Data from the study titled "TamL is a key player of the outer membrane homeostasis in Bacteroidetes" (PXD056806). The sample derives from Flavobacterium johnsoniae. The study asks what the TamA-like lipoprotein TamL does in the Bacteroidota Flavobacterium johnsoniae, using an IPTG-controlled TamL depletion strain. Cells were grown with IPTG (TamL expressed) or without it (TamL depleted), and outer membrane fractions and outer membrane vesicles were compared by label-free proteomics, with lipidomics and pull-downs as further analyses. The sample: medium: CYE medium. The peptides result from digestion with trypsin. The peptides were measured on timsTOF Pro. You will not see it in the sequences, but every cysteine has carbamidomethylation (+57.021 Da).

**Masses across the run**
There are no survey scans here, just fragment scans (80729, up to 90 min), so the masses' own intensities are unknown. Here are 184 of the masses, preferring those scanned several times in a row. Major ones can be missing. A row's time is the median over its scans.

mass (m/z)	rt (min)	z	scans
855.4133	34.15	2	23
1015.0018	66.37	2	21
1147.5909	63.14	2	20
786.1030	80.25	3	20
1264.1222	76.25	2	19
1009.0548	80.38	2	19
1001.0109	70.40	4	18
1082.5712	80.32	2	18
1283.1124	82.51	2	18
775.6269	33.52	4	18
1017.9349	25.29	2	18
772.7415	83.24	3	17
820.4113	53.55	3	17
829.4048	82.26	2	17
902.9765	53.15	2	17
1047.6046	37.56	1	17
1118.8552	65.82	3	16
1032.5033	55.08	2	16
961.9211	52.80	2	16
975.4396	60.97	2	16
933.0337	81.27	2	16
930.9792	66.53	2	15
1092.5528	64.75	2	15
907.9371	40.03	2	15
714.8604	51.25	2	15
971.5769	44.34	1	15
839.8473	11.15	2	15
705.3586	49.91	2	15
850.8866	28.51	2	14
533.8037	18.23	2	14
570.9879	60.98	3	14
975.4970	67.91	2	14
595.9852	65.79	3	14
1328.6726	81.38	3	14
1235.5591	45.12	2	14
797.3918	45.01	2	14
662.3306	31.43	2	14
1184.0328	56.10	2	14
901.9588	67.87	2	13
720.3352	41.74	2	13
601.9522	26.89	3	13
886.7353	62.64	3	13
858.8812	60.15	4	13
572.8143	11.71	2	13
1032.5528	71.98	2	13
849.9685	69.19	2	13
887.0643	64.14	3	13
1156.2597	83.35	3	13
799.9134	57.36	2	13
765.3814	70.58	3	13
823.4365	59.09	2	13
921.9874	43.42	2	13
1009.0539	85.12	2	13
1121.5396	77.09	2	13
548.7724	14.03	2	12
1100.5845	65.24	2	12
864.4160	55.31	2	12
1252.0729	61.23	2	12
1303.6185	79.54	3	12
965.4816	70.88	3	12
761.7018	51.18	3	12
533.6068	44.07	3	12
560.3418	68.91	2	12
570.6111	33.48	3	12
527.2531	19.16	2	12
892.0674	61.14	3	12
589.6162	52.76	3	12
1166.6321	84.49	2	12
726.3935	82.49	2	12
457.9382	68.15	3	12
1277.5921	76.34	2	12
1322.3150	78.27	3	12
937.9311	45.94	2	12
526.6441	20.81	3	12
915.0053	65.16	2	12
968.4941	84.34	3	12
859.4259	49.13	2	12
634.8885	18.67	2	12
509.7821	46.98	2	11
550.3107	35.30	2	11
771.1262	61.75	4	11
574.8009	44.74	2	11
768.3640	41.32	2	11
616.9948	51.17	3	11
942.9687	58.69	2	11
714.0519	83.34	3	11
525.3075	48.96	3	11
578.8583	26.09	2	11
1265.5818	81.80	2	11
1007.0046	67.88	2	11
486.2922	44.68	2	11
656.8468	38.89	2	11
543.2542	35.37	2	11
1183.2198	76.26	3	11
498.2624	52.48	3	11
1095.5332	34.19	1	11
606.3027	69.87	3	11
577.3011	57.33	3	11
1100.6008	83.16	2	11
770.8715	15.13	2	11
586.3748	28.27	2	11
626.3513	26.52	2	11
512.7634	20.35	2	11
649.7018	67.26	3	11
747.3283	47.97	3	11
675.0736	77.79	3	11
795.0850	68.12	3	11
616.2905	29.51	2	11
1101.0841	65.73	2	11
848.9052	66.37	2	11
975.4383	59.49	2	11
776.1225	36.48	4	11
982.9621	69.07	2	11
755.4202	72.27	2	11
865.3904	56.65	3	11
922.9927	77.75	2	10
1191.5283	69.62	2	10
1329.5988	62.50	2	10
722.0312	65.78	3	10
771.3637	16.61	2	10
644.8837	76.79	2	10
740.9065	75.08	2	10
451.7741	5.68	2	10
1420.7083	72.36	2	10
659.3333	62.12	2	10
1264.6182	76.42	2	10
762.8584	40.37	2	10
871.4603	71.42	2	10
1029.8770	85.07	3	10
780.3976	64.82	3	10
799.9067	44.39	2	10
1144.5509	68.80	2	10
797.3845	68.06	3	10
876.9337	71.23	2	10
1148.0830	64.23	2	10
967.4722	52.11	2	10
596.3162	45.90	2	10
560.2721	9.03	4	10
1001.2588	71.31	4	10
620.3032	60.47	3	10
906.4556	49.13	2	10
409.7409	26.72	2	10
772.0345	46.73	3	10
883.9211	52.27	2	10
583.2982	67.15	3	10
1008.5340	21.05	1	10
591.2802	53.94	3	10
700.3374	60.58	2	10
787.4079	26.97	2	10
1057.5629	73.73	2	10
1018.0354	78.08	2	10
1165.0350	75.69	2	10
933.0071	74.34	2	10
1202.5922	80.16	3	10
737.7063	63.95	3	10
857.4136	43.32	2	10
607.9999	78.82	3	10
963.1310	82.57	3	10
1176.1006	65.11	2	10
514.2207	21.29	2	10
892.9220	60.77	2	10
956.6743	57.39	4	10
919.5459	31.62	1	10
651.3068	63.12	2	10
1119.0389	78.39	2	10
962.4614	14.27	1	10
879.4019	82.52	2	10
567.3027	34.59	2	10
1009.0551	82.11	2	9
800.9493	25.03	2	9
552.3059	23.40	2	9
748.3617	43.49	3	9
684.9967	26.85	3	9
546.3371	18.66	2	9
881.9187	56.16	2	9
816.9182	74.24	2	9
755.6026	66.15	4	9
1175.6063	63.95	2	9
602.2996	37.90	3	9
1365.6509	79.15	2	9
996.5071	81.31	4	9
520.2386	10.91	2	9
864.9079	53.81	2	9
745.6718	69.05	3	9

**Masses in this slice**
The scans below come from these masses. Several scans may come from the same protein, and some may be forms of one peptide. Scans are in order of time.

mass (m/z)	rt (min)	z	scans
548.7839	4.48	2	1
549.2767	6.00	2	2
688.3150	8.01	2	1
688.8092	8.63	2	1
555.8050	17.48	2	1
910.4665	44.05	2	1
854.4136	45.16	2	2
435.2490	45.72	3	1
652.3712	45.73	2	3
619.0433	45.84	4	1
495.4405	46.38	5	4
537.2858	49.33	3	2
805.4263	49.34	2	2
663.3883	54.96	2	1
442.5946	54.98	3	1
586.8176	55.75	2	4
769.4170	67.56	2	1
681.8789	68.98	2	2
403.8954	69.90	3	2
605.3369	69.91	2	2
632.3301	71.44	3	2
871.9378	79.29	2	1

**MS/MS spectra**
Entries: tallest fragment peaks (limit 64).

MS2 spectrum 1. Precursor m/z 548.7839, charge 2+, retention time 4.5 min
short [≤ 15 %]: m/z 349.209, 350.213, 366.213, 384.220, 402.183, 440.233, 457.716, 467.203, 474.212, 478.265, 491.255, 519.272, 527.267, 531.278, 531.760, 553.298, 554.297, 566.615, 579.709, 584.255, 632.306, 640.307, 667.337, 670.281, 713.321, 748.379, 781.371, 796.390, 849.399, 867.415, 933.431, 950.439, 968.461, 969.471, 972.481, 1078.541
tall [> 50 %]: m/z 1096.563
Match: KTAENGFTTK
Conf.: very high
Protein: beta-N-acetylhexosaminidase (Fjoh_4819, A5FAE4)
Peak assignments: [(1096.563, "parent"), (867.415, "y8"), (667.337, "y6"), (796.390, "y7"), (349.209, "y3"), (950.439, "b9"), (933.431, "b9-NH3"), (584.255, "b6-NH3"), (968.461, "y9"), (478.265, "y4-H2O"), (553.298, "y5"), (849.399, "b8")]

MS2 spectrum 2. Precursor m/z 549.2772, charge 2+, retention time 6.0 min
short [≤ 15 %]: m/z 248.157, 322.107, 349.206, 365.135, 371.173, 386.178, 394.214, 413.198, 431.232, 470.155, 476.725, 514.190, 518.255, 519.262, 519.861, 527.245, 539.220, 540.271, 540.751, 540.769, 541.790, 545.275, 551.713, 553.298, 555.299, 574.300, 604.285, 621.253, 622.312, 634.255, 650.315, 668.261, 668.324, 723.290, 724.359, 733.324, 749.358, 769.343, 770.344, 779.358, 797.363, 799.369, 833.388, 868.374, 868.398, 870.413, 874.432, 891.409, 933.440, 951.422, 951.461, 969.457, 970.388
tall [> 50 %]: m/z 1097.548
Against scan 1, this peptide measures about 0.99 Da heavier. Shared peaks include scan 1's y3 and y5. Shifted by that mass: that scan's y6 to 668.324, y7 to 797.363, y8 to 868.398, y9 to 969.457.
Match: KTAEN[Deamidated]GFTTK
Conf.: very high
Protein: beta-N-acetylhexosaminidase (Fjoh_4819, A5FAE4)
Peak assignments: [(1097.548, "parent"), (969.457, "y9"), (540.769, "parent-NH3²⁺"), (933.440, "b9-H2O"), (868.398, "y8"), (553.298, "y5"), (540.271, "parent-H2O²⁺"), (668.324, "y6"), (349.206, "y3"), (797.363, "y7"), (413.198, "b4-NH3"), (527.245, "b5-H2O"), (749.358, "b7"), (248.157, "y2"), (779.358, "y7-H2O"), (476.725, "y9-NH3²⁺"), (650.315, "y6-H2O")]

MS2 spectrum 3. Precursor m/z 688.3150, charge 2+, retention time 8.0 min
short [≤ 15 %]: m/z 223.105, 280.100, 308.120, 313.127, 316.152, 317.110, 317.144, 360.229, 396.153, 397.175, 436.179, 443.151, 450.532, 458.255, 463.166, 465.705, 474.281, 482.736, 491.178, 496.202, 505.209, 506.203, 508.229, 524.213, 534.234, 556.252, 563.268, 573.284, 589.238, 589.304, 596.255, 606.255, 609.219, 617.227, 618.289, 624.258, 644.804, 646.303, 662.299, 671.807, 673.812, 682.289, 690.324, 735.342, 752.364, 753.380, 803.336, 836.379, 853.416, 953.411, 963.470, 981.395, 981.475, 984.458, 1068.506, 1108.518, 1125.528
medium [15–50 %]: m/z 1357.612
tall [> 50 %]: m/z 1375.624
Match: SYGSQTYDNGRK
Conf.: very high
Protein: beta-N-acetylhexosaminidase (Fjoh_4819, A5FAE4)
Peak assignments: [(1375.624, "parent"), (853.416, "y7"), (1125.528, "y10"), (563.268, "y10²⁺"), (752.364, "y6"), (223.105, "a2"), (836.379, "y7-NH3"), (474.281, "y4"), (589.304, "y5"), (981.475, "y8"), (644.804, "y11²⁺"), (735.342, "y6-NH3"), (624.258, "b6"), (360.229, "y3"), (606.255, "b6-H2O"), (482.736, "y8-NH3²⁺"), (505.209, "b5-H2O"), (963.470, "y8-H2O"), (308.120, "b3"), (317.144, "int(SQT)"), (1068.506, "y9"), (1108.518, "y10-NH3")]

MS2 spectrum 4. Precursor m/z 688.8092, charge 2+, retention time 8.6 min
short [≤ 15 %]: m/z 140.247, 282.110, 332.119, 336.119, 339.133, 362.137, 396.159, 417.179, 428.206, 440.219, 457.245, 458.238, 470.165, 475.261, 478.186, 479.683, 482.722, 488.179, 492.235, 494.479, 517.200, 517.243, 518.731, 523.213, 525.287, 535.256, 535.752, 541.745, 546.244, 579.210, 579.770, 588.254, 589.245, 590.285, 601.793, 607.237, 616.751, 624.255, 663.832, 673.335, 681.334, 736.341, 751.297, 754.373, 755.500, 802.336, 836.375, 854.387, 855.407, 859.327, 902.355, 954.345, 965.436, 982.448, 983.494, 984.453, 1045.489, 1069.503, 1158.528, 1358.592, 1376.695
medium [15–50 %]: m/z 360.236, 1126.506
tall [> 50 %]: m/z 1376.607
Compared with scan 3, this peptide measures about 0.99 Da heavier. Recurring here: scan 3's b6 and y3. Moved by the same mass: that scan's y4 to 475.261, y5 to 590.285, y7 to 854.387, y8 to 982.448, y9 to 1069.503.
Match: SYGSQTYDN[Deamidated]GRK
Conf.: very high
Protein: beta-N-acetylhexosaminidase (Fjoh_4819, A5FAE4)
Peak assignments: [(1376.607, "parent"), (1126.506, "y10"), (360.236, "y3"), (982.448, "y8"), (475.261, "y4"), (590.285, "y5"), (902.355, "b8"), (624.255, "b6"), (836.375, "y7-H2O"), (523.213, "b5"), (607.237, "b6-NH3"), (965.436, "y8-NH3"), (854.387, "y7"), (535.256, "y9²⁺"), (1069.503, "y9"), (458.238, "y4-NH3"), (482.722, "y8-H2O²⁺")]

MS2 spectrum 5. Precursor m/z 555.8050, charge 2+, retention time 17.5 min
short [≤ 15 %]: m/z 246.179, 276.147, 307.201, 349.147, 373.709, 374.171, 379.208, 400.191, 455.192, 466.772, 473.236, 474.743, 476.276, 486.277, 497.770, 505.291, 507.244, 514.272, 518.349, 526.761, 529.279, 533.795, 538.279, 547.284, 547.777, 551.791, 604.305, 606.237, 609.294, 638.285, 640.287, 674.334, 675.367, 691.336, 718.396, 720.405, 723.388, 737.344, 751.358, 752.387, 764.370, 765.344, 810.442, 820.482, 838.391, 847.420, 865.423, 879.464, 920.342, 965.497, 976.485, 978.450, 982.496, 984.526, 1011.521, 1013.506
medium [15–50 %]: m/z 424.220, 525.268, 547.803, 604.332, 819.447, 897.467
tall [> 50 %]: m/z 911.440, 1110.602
Match: KYTEITEVK
Conf.: very high
Protein: beta-N-acetylhexosaminidase (Fjoh_4819, A5FAE4)
Peak assignments: [(1110.602, "parent"), (819.447, "y7"), (424.220, "b7-H2O²⁺"), (865.423, "b7"), (246.179, "y2"), (547.284, "parent-NH3²⁺"), (982.496, "y8"), (718.396, "y6"), (965.497, "y8-NH3"), (476.276, "y4"), (847.420, "b7-H2O")]

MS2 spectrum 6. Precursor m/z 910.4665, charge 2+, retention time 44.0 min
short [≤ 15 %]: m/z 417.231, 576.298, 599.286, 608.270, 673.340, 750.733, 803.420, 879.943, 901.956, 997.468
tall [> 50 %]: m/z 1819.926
Match: TEITEVKDTNLDSLNK
Conf.: low
Protein: beta-N-acetylhexosaminidase (Fjoh_4819, A5FAE4), if the peptide is right
Peak assignments: [(1819.926, "parent"), (901.956, "parent-NH3²⁺"), (673.340, "b6"), (576.298, "y5"), (803.420, "y7")]

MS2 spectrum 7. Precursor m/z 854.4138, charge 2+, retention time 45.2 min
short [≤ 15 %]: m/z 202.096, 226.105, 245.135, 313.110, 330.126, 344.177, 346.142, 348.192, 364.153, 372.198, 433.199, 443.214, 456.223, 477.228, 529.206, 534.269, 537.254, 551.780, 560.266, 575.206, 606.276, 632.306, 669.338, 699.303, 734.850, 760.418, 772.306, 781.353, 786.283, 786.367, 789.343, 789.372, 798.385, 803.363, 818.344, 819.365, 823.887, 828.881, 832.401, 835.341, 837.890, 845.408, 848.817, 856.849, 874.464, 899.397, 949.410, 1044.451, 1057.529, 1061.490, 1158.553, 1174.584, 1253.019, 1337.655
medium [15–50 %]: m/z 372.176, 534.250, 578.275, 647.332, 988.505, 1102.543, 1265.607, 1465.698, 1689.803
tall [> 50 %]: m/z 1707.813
Match: LEEAYNNNIITEER
Conf.: very high
Protein: beta-N-acetylhexosaminidase (Fjoh_4819, A5FAE4)
Peak assignments: [(1707.813, "parent"), (647.332, "y5"), (534.250, "y4"), (372.176, "b3"), (1265.607, "y10"), (1102.543, "y9"), (988.505, "y8"), (1465.698, "y12"), (845.408, "parent-H2O²⁺"), (443.214, "b4"), (606.276, "b5"), (1061.490, "b9"), (433.199, "y3"), (760.418, "y6"), (874.464, "y7"), (1044.451, "b9-NH3"), (1174.584, "b10"), (344.177, "a3"), (346.142, "int(EAY-H2O)"), (364.153, "int(EAY)"), (551.780, "y9²⁺"), (456.223, "int(NNNI)")]

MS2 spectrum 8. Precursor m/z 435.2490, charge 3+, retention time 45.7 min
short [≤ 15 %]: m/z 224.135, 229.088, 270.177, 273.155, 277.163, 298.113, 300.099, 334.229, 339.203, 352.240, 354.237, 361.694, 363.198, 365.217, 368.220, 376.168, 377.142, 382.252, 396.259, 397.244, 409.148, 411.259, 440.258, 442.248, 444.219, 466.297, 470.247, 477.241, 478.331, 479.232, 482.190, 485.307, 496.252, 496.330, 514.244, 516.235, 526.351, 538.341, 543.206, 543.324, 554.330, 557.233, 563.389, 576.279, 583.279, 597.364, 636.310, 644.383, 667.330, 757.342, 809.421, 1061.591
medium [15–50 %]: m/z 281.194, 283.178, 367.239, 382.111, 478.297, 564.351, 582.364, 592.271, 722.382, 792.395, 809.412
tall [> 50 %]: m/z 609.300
Match: GKLPVSINNSFK
Conf.: high
Protein: beta-N-acetylhexosaminidase (Fjoh_4819, A5FAE4)
Peak assignments: [(609.300, "y5"), (722.382, "y6"), (592.271, "y5-NH3"), (809.412, "y7"), (281.194, "b3-H2O"), (564.351, "b6-H2O"), (582.364, "b6"), (792.395, "y7-NH3"), (478.297, "b5-NH3"), (396.259, "b4"), (361.694, "y6²⁺"), (477.241, "y4-H2O"), (397.244, "int(LPVS)"), (363.198, "y3-H2O")]

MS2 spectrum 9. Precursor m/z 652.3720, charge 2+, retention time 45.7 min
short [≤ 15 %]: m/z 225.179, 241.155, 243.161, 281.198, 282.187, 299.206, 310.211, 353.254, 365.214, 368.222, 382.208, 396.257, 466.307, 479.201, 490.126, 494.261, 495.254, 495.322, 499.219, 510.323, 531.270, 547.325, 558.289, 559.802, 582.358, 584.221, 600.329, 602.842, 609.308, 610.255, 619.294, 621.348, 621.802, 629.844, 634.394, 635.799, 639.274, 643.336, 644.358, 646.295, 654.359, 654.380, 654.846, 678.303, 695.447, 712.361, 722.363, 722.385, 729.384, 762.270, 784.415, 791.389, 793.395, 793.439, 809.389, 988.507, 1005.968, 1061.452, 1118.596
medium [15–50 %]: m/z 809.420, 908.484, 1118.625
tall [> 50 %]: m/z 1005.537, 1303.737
The same neutral mass as scan 8, in a different charge state and at about the same time. Shared peaks include that scan's b4, b6, y5, y6 and y7.
Match: GKLPVSINNSFK
Conf.: very high
Protein: beta-N-acetylhexosaminidase (Fjoh_4819, A5FAE4)
Peak assignments: [(1005.537, "y9"), (1303.737, "parent"), (908.484, "y8"), (809.420, "y7"), (1118.625, "y10"), (281.198, "b3-H2O"), (299.206, "b3"), (722.385, "y6"), (282.187, "b3-NH3"), (495.322, "b5"), (310.211, "int(LPV)"), (695.447, "b7"), (495.254, "y4"), (609.308, "y5"), (988.507, "y9-NH3"), (582.358, "b6"), (396.257, "b4"), (494.261, "y9-H2O²⁺")]

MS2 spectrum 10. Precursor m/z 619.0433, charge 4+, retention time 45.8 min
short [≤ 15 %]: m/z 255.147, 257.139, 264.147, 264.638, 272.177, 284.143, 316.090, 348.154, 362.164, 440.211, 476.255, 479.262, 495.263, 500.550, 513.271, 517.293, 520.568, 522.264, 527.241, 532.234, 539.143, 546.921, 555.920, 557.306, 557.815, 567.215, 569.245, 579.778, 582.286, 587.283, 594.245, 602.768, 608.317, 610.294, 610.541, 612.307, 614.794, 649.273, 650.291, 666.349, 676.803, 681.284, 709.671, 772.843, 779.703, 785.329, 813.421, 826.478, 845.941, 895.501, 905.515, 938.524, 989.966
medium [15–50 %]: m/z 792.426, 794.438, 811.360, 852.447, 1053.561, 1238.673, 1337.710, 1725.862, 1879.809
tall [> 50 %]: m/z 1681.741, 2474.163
Match: HFPGHGDTATDSHHALPTVNFSK
Conf.: high
Protein: beta-N-acetylhexosaminidase (Fjoh_4819, A5FAE4)
Peak assignments: [(1681.741, "b16"), (1879.809, "b18"), (1725.862, "y16"), (792.426, "y7"), (1337.710, "y12"), (614.794, "parent-NH3⁴⁺"), (905.515, "y8"), (557.306, "y10²⁺"), (495.263, "y4"), (257.139, "a2"), (989.966, "b19²⁺")]

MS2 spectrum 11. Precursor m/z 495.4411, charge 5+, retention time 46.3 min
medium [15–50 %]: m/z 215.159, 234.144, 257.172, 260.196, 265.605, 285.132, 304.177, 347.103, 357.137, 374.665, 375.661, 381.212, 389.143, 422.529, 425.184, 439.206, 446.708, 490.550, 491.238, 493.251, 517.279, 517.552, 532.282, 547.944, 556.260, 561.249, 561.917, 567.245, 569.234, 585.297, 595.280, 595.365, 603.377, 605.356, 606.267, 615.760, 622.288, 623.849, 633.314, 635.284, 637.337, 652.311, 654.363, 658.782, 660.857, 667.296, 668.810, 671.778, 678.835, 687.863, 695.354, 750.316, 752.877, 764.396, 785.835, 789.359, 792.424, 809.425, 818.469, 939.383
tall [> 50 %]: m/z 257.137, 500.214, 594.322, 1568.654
Match: HFPGHGDTATDSHHALPTVNFSK
Conf.: high
Protein: beta-N-acetylhexosaminidase (Fjoh_4819, A5FAE4)
Peak assignments: [(1568.654, "b15"), (257.137, "a2"), (594.322, "y5"), (425.184, "b8²⁺"), (234.144, "y2"), (285.132, "b2"), (792.424, "y7"), (671.778, "b13-H2O²⁺"), (374.665, "b7²⁺"), (439.206, "b4"), (381.212, "y3"), (561.249, "b16³⁺")]

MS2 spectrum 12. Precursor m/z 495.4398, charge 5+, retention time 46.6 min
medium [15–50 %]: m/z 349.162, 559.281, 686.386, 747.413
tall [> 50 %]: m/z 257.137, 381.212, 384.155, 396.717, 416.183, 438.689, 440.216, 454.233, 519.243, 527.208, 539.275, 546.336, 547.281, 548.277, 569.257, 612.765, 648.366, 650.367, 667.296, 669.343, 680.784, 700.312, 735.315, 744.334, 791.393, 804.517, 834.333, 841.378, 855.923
Match: HFPGHGDTATDSHHALPTVNFSK
Conf.: low
Protein: beta-N-acetylhexosaminidase (Fjoh_4819, A5FAE4), if the peptide is right
Peak assignments: [(396.717, "y7²⁺"), (841.378, "b16²⁺"), (416.183, "b8-H2O²⁺"), (680.784, "b13²⁺"), (669.343, "y12²⁺"), (257.137, "a2"), (381.212, "y3"), (349.162, "int(PGHG)")]

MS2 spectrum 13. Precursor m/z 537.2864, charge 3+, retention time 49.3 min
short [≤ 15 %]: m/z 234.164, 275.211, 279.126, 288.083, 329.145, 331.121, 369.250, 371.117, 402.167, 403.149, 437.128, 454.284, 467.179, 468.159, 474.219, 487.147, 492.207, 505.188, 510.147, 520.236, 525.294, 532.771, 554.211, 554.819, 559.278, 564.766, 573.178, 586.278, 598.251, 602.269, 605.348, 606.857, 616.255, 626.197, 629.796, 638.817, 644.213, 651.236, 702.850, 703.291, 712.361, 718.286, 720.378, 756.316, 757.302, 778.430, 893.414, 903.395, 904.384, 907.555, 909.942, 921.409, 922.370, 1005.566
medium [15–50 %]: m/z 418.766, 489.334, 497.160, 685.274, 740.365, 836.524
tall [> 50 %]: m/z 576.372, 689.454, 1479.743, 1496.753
Match: LGDDTNSAFISTLKK
Conf.: very high
Protein: beta-N-acetylhexosaminidase (Fjoh_4819, A5FAE4)
Peak assignments: [(576.372, "y5"), (1496.753, "y14"), (689.454, "y6"), (1479.743, "y14-NH3"), (836.524, "y7"), (418.766, "y7²⁺"), (740.365, "y14-NH3²⁺"), (685.274, "b7-H2O"), (489.334, "y4"), (454.284, "y8²⁺"), (720.378, "y13²⁺"), (921.409, "b9"), (756.316, "b8-H2O"), (907.555, "y8"), (605.348, "y11²⁺"), (757.302, "b8-NH3"), (616.255, "b6"), (903.395, "b9-H2O"), (275.211, "y2"), (554.819, "y10²⁺"), (904.384, "b9-NH3"), (288.083, "int(GDD)"), (703.291, "b7"), (598.251, "b6-H2O")]

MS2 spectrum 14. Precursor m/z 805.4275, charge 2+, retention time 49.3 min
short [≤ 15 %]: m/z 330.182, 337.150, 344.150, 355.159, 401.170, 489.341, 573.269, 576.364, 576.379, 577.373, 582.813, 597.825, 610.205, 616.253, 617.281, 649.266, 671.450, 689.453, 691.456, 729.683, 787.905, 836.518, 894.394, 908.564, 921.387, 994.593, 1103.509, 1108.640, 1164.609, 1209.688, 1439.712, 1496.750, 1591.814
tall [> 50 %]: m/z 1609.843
The same neutral mass as scan 13, at another charge and at about the same time. Shared peaks include scan 13's b6, y4, y5, y6, y7 and y14.
Match: LGDDTNSAFISTLKK
Conf.: very high
Protein: beta-N-acetylhexosaminidase (Fjoh_4819, A5FAE4)
Peak assignments: [(1609.843, "parent"), (1496.750, "y14"), (994.593, "y9"), (836.518, "y7"), (576.379, "y5"), (1439.712, "y13"), (1108.640, "y10"), (401.170, "b4"), (489.341, "y4"), (689.453, "y6"), (921.387, "b9"), (616.253, "b6"), (1209.688, "y11"), (671.450, "y6-H2O"), (1103.509, "b11-H2O")]

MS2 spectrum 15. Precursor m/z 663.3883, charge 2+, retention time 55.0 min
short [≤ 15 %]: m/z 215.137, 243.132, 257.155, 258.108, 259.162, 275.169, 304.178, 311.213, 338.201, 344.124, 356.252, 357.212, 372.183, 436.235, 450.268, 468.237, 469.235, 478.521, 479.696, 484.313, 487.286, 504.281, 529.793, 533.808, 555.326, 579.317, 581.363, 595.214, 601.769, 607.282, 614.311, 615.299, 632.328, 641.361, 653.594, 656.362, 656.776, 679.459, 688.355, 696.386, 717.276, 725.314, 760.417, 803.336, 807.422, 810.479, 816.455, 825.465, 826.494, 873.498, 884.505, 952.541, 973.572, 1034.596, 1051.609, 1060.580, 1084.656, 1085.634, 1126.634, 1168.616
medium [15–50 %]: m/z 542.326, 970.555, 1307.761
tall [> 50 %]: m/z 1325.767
Match: EILPIKELDQK
Conf.: very high
Protein: beta-N-acetylhexosaminidase (Fjoh_4819, A5FAE4)
Peak assignments: [(1325.767, "parent"), (970.555, "y8"), (542.326, "y9²⁺"), (696.386, "int(PIKELD)"), (760.417, "y6"), (1051.609, "b9"), (533.808, "y9-NH3²⁺"), (952.541, "y8-H2O"), (873.498, "y7"), (243.132, "b2"), (632.328, "y5"), (215.137, "a2"), (275.169, "y2"), (615.299, "y5-NH3"), (614.311, "y5-H2O"), (581.363, "int(PIKEL)"), (484.313, "int(IKEL)"), (372.183, "y3-H2O"), (1034.596, "b9-NH3"), (338.201, "b3-H2O")]

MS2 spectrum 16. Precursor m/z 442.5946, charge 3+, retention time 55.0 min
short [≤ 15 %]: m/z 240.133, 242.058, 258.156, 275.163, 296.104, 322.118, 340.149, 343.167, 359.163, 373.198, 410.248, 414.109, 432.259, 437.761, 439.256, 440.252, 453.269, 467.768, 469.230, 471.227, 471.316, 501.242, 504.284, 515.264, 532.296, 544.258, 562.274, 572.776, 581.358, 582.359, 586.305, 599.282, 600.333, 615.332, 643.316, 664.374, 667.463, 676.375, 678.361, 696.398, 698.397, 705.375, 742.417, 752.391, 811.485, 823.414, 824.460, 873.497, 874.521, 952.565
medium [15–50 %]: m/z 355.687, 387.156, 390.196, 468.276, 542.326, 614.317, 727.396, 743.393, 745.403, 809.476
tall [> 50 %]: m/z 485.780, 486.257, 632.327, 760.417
Same neutral mass as scan 15, in a different charge state and at about the same time. Shared peaks include that scan's y5, y6, y7 and y9²⁺.
Match: EILPIKELDQK
Conf.: very high
Protein: beta-N-acetylhexosaminidase (Fjoh_4819, A5FAE4)
Peak assignments: [(760.417, "y6"), (485.780, "y8²⁺"), (632.327, "y5"), (486.257, "y4-NH3"), (743.393, "y6-NH3"), (390.196, "y3"), (542.326, "y9²⁺"), (468.276, "int(PIKE)"), (614.317, "y5-H2O"), (873.497, "y7"), (453.269, "b4")]

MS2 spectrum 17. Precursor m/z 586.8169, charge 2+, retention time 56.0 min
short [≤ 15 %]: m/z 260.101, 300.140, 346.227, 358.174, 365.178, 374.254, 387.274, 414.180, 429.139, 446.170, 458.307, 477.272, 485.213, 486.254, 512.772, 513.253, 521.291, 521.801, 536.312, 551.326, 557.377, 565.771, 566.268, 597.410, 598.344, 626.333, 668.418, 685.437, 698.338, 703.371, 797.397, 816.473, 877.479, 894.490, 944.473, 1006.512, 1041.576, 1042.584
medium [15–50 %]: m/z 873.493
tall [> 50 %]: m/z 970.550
Match: MAPGMQVLVAR
Conf.: very high
Protein: beta-N-acetylhexosaminidase (Fjoh_4819, A5FAE4)
Peak assignments: [(970.550, "y9"), (873.493, "y8"), (685.437, "y6"), (557.377, "y5"), (816.473, "y7"), (458.307, "y4"), (414.180, "int(PGMQ)"), (521.291, "y10²⁺"), (668.418, "y6-NH3"), (1042.584, "y10 M+1"), (1041.576, "y10"), (300.140, "b3"), (626.333, "int(PGMQVL)"), (477.272, "y9-NH3²⁺")]

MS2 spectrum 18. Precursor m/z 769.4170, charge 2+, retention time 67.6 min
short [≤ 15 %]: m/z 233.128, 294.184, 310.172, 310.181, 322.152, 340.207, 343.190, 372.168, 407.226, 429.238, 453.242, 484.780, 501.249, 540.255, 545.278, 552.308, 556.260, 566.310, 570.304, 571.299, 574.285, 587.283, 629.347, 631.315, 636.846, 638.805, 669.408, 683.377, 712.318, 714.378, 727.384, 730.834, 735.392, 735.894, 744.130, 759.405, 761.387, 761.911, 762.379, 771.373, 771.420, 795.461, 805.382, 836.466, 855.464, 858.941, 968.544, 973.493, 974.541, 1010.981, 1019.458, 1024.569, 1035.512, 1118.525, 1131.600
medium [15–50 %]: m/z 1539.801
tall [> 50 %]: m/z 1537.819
Match: ERLDLVELYPYK
Conf.: very high
Protein: beta-N-acetylhexosaminidase (Fjoh_4819, A5FAE4)
Peak assignments: [(1537.819, "parent"), (1131.600, "b9"), (407.226, "y3"), (310.172, "y2"), (855.464, "b7"), (968.544, "b8"), (484.780, "b8²⁺"), (1024.569, "y8"), (683.377, "y5"), (566.310, "b9²⁺"), (570.304, "y9²⁺")]

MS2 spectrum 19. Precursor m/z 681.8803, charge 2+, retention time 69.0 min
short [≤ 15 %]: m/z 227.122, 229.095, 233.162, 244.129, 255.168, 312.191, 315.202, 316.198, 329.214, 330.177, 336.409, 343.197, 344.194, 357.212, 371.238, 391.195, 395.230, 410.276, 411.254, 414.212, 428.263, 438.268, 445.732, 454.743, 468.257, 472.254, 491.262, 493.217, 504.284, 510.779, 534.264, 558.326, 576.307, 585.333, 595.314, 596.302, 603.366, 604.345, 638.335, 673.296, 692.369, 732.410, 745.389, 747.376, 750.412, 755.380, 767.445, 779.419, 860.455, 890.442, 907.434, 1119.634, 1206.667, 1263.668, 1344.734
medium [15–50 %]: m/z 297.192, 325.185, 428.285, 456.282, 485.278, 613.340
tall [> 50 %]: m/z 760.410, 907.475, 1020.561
Match: VGSVIFFQGGPVR
Conf.: very high
Protein: beta-N-acetylhexosaminidase (Fjoh_4819, A5FAE4)
Peak assignments: [(907.475, "y8"), (760.410, "y7"), (1020.561, "y9"), (485.278, "y5"), (613.340, "y6"), (428.285, "a5"), (456.282, "b5"), (325.185, "b4-H2O"), (357.212, "int(GSVI)"), (343.197, "b4"), (438.268, "b5-H2O"), (428.263, "y4"), (371.238, "y3"), (1119.634, "y10"), (585.333, "b6-H2O"), (595.314, "y11-NH3²⁺"), (315.202, "a4"), (1263.668, "y12"), (510.779, "y9²⁺"), (890.442, "y8-NH3"), (468.257, "y5-NH3"), (244.129, "b3"), (750.412, "b7"), (732.410, "b7-H2O"), (1206.667, "y11"), (445.732, "y8-NH3²⁺"), (860.455, "b8-H2O")]

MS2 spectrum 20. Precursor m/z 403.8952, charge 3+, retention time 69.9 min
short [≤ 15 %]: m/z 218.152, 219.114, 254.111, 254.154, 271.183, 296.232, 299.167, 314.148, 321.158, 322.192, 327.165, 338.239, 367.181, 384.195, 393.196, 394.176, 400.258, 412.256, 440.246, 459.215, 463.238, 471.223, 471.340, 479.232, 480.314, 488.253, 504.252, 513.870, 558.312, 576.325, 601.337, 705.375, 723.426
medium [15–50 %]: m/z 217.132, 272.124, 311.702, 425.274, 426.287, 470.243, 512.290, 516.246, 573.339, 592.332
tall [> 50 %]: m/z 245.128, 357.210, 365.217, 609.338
Match: LKDMLPFFAK
Conf.: very high
Protein: beta-N-acetylhexosaminidase (Fjoh_4819, A5FAE4)
Peak assignments: [(609.338, "y5"), (365.217, "y3"), (357.210, "b3"), (245.128, "int(PF)"), (512.290, "y4"), (470.243, "b4-H2O"), (217.132, "int(PF-CO)"), (573.339, "a5"), (488.253, "b4"), (601.337, "b5"), (218.152, "y2"), (219.114, "int(FA)"), (471.223, "b4-NH3")]

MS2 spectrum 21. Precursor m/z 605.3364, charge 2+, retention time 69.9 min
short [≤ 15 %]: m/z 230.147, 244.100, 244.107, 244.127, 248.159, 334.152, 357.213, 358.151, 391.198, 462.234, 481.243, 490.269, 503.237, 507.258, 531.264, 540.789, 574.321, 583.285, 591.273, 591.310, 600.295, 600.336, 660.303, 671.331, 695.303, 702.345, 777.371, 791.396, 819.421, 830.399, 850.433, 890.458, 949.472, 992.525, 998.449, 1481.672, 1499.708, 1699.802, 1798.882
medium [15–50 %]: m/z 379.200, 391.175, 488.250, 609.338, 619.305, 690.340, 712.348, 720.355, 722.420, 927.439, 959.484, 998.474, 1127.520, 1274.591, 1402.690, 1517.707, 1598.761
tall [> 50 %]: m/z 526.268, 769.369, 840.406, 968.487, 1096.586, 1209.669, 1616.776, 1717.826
The same neutral mass as scan 20, in a different charge state and at about the same time. The peaks in common include scan 20's b3, b4 and y5.
Match: LKDMLPFFAK
Conf.: very high
Protein: beta-N-acetylhexosaminidase (Fjoh_4819, A5FAE4)
Peak assignments: [(1209.669, "parent"), (1096.586, "y9"), (968.487, "y8"), (609.338, "y5"), (488.250, "b4"), (722.420, "y6"), (357.213, "b3"), (992.525, "b8")]
Probable second peptide in the scan: VTVDKFEASAGWFMTK [z=3] - y2 248.159, y3 379.200, y4 526.268, y5 712.348, y6 769.369, b7 819.421, y7 840.406, b8 890.458, y8 927.439, y9 998.474, y10 1127.520, y11 1274.591, y13 1517.707, y14 1616.776, y15 1717.826

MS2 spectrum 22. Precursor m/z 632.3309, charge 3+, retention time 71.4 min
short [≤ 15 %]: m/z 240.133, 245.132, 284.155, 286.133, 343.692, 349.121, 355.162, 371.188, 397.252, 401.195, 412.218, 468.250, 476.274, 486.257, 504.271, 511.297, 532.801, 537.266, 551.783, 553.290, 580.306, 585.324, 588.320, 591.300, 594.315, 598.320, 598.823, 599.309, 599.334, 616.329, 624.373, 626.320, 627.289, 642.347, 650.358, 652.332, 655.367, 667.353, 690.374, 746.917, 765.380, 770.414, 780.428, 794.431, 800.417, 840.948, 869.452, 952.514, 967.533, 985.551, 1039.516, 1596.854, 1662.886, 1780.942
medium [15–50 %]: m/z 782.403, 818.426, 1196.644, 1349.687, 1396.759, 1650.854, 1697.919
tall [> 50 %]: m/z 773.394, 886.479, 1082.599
Match: MISTLPNVMQLYDKNK
Conf.: high
Protein: beta-N-acetylhexosaminidase (Fjoh_4819, A5FAE4)
Peak assignments: [(773.394, "y13-H2O²⁺"), (1349.687, "y11"), (1650.854, "y14"), (782.403, "y13²⁺"), (626.320, "parent-H2O³⁺"), (667.353, "y5"), (486.257, "y4-H2O"), (1039.516, "y8"), (504.271, "y4"), (245.132, "b2"), (780.428, "y6")]

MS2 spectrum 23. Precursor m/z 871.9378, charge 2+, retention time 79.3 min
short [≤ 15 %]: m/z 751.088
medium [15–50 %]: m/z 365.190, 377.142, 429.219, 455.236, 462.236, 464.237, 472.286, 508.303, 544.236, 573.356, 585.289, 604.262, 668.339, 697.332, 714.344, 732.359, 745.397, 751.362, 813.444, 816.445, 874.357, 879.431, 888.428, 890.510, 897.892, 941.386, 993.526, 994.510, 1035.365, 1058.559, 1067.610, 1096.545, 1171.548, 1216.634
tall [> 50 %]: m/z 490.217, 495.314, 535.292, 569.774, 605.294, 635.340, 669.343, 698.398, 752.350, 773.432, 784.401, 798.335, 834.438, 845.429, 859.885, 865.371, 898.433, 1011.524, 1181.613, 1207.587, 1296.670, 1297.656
Match: ELGFDGLIFTDGLAM[Oxidation]K
Conf.: high
Protein: beta-N-acetylhexosaminidase (Fjoh_4819, A5FAE4)
Peak assignments: [(1011.524, "y9"), (898.433, "y8"), (535.292, "y5"), (834.438, "y8-CH4SO"), (1181.613, "y11"), (1296.670, "y12"), (845.429, "b8"), (732.359, "b7"), (429.219, "b4-H2O"), (751.362, "y7"), (714.344, "b7-H2O"), (994.510, "y9-NH3"), (993.526, "y9-H2O"), (365.190, "y3"), (544.236, "b5-H2O")]

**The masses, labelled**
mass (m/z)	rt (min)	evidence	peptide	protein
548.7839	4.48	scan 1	KTAENGFTTK	beta-N-acetylhexosaminidase (A5FAE4)
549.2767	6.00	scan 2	KTAEN[Deamidated]GFTTK	beta-N-acetylhexosaminidase (A5FAE4)
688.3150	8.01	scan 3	SYGSQTYDNGRK	beta-N-acetylhexosaminidase (A5FAE4)
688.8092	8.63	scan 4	SYGSQTYDN[Deamidated]GRK	beta-N-acetylhexosaminidase (A5FAE4)
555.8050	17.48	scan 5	KYTEITEVK	beta-N-acetylhexosaminidase (A5FAE4)
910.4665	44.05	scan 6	TEITEVKDTNLDSLNK (uncertain)	beta-N-acetylhexosaminidase (A5FAE4), if the peptide is right
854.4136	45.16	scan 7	LEEAYNNNIITEER	beta-N-acetylhexosaminidase (A5FAE4)
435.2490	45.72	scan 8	GKLPVSINNSFK	beta-N-acetylhexosaminidase (A5FAE4)
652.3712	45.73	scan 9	GKLPVSINNSFK	beta-N-acetylhexosaminidase (A5FAE4)
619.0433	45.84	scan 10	HFPGHGDTATDSHHALPTVNFSK	beta-N-acetylhexosaminidase (A5FAE4)
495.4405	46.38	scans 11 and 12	HFPGHGDTATDSHHALPTVNFSK	beta-N-acetylhexosaminidase (A5FAE4)
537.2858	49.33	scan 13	LGDDTNSAFISTLKK	beta-N-acetylhexosaminidase (A5FAE4)
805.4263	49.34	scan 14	LGDDTNSAFISTLKK	beta-N-acetylhexosaminidase (A5FAE4)
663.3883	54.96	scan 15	EILPIKELDQK	beta-N-acetylhexosaminidase (A5FAE4)
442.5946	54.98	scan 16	EILPIKELDQK	beta-N-acetylhexosaminidase (A5FAE4)
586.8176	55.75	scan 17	MAPGMQVLVAR	beta-N-acetylhexosaminidase (A5FAE4)
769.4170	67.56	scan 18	ERLDLVELYPYK	beta-N-acetylhexosaminidase (A5FAE4)
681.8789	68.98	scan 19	VGSVIFFQGGPVR	beta-N-acetylhexosaminidase (A5FAE4)
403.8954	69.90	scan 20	LKDMLPFFAK	beta-N-acetylhexosaminidase (A5FAE4)
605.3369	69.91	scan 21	LKDMLPFFAK	beta-N-acetylhexosaminidase (A5FAE4)
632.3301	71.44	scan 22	MISTLPNVMQLYDKNK	beta-N-acetylhexosaminidase (A5FAE4)
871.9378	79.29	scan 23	ELGFDGLIFTDGLAM[Oxidation]K	beta-N-acetylhexosaminidase (A5FAE4)

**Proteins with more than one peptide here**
- Scans 1, 2, 3, 4, 5, 7, 8, 9, 10, 11, 13, 14, 15, 16, 17, 18, 19, 20, 21, 22 and 23: 14 peptides of beta-N-acetylhexosaminidase (Fjoh_4819, A5FAE4). These scans cover residues 107-119, 239-273, 315-330, 366-379, 436-446, 452-474, 573-584, 627-637, 646-657, 672-687, 694-703 and 745-754 of its 997 residues. Scans 6 and 12 may belong here too.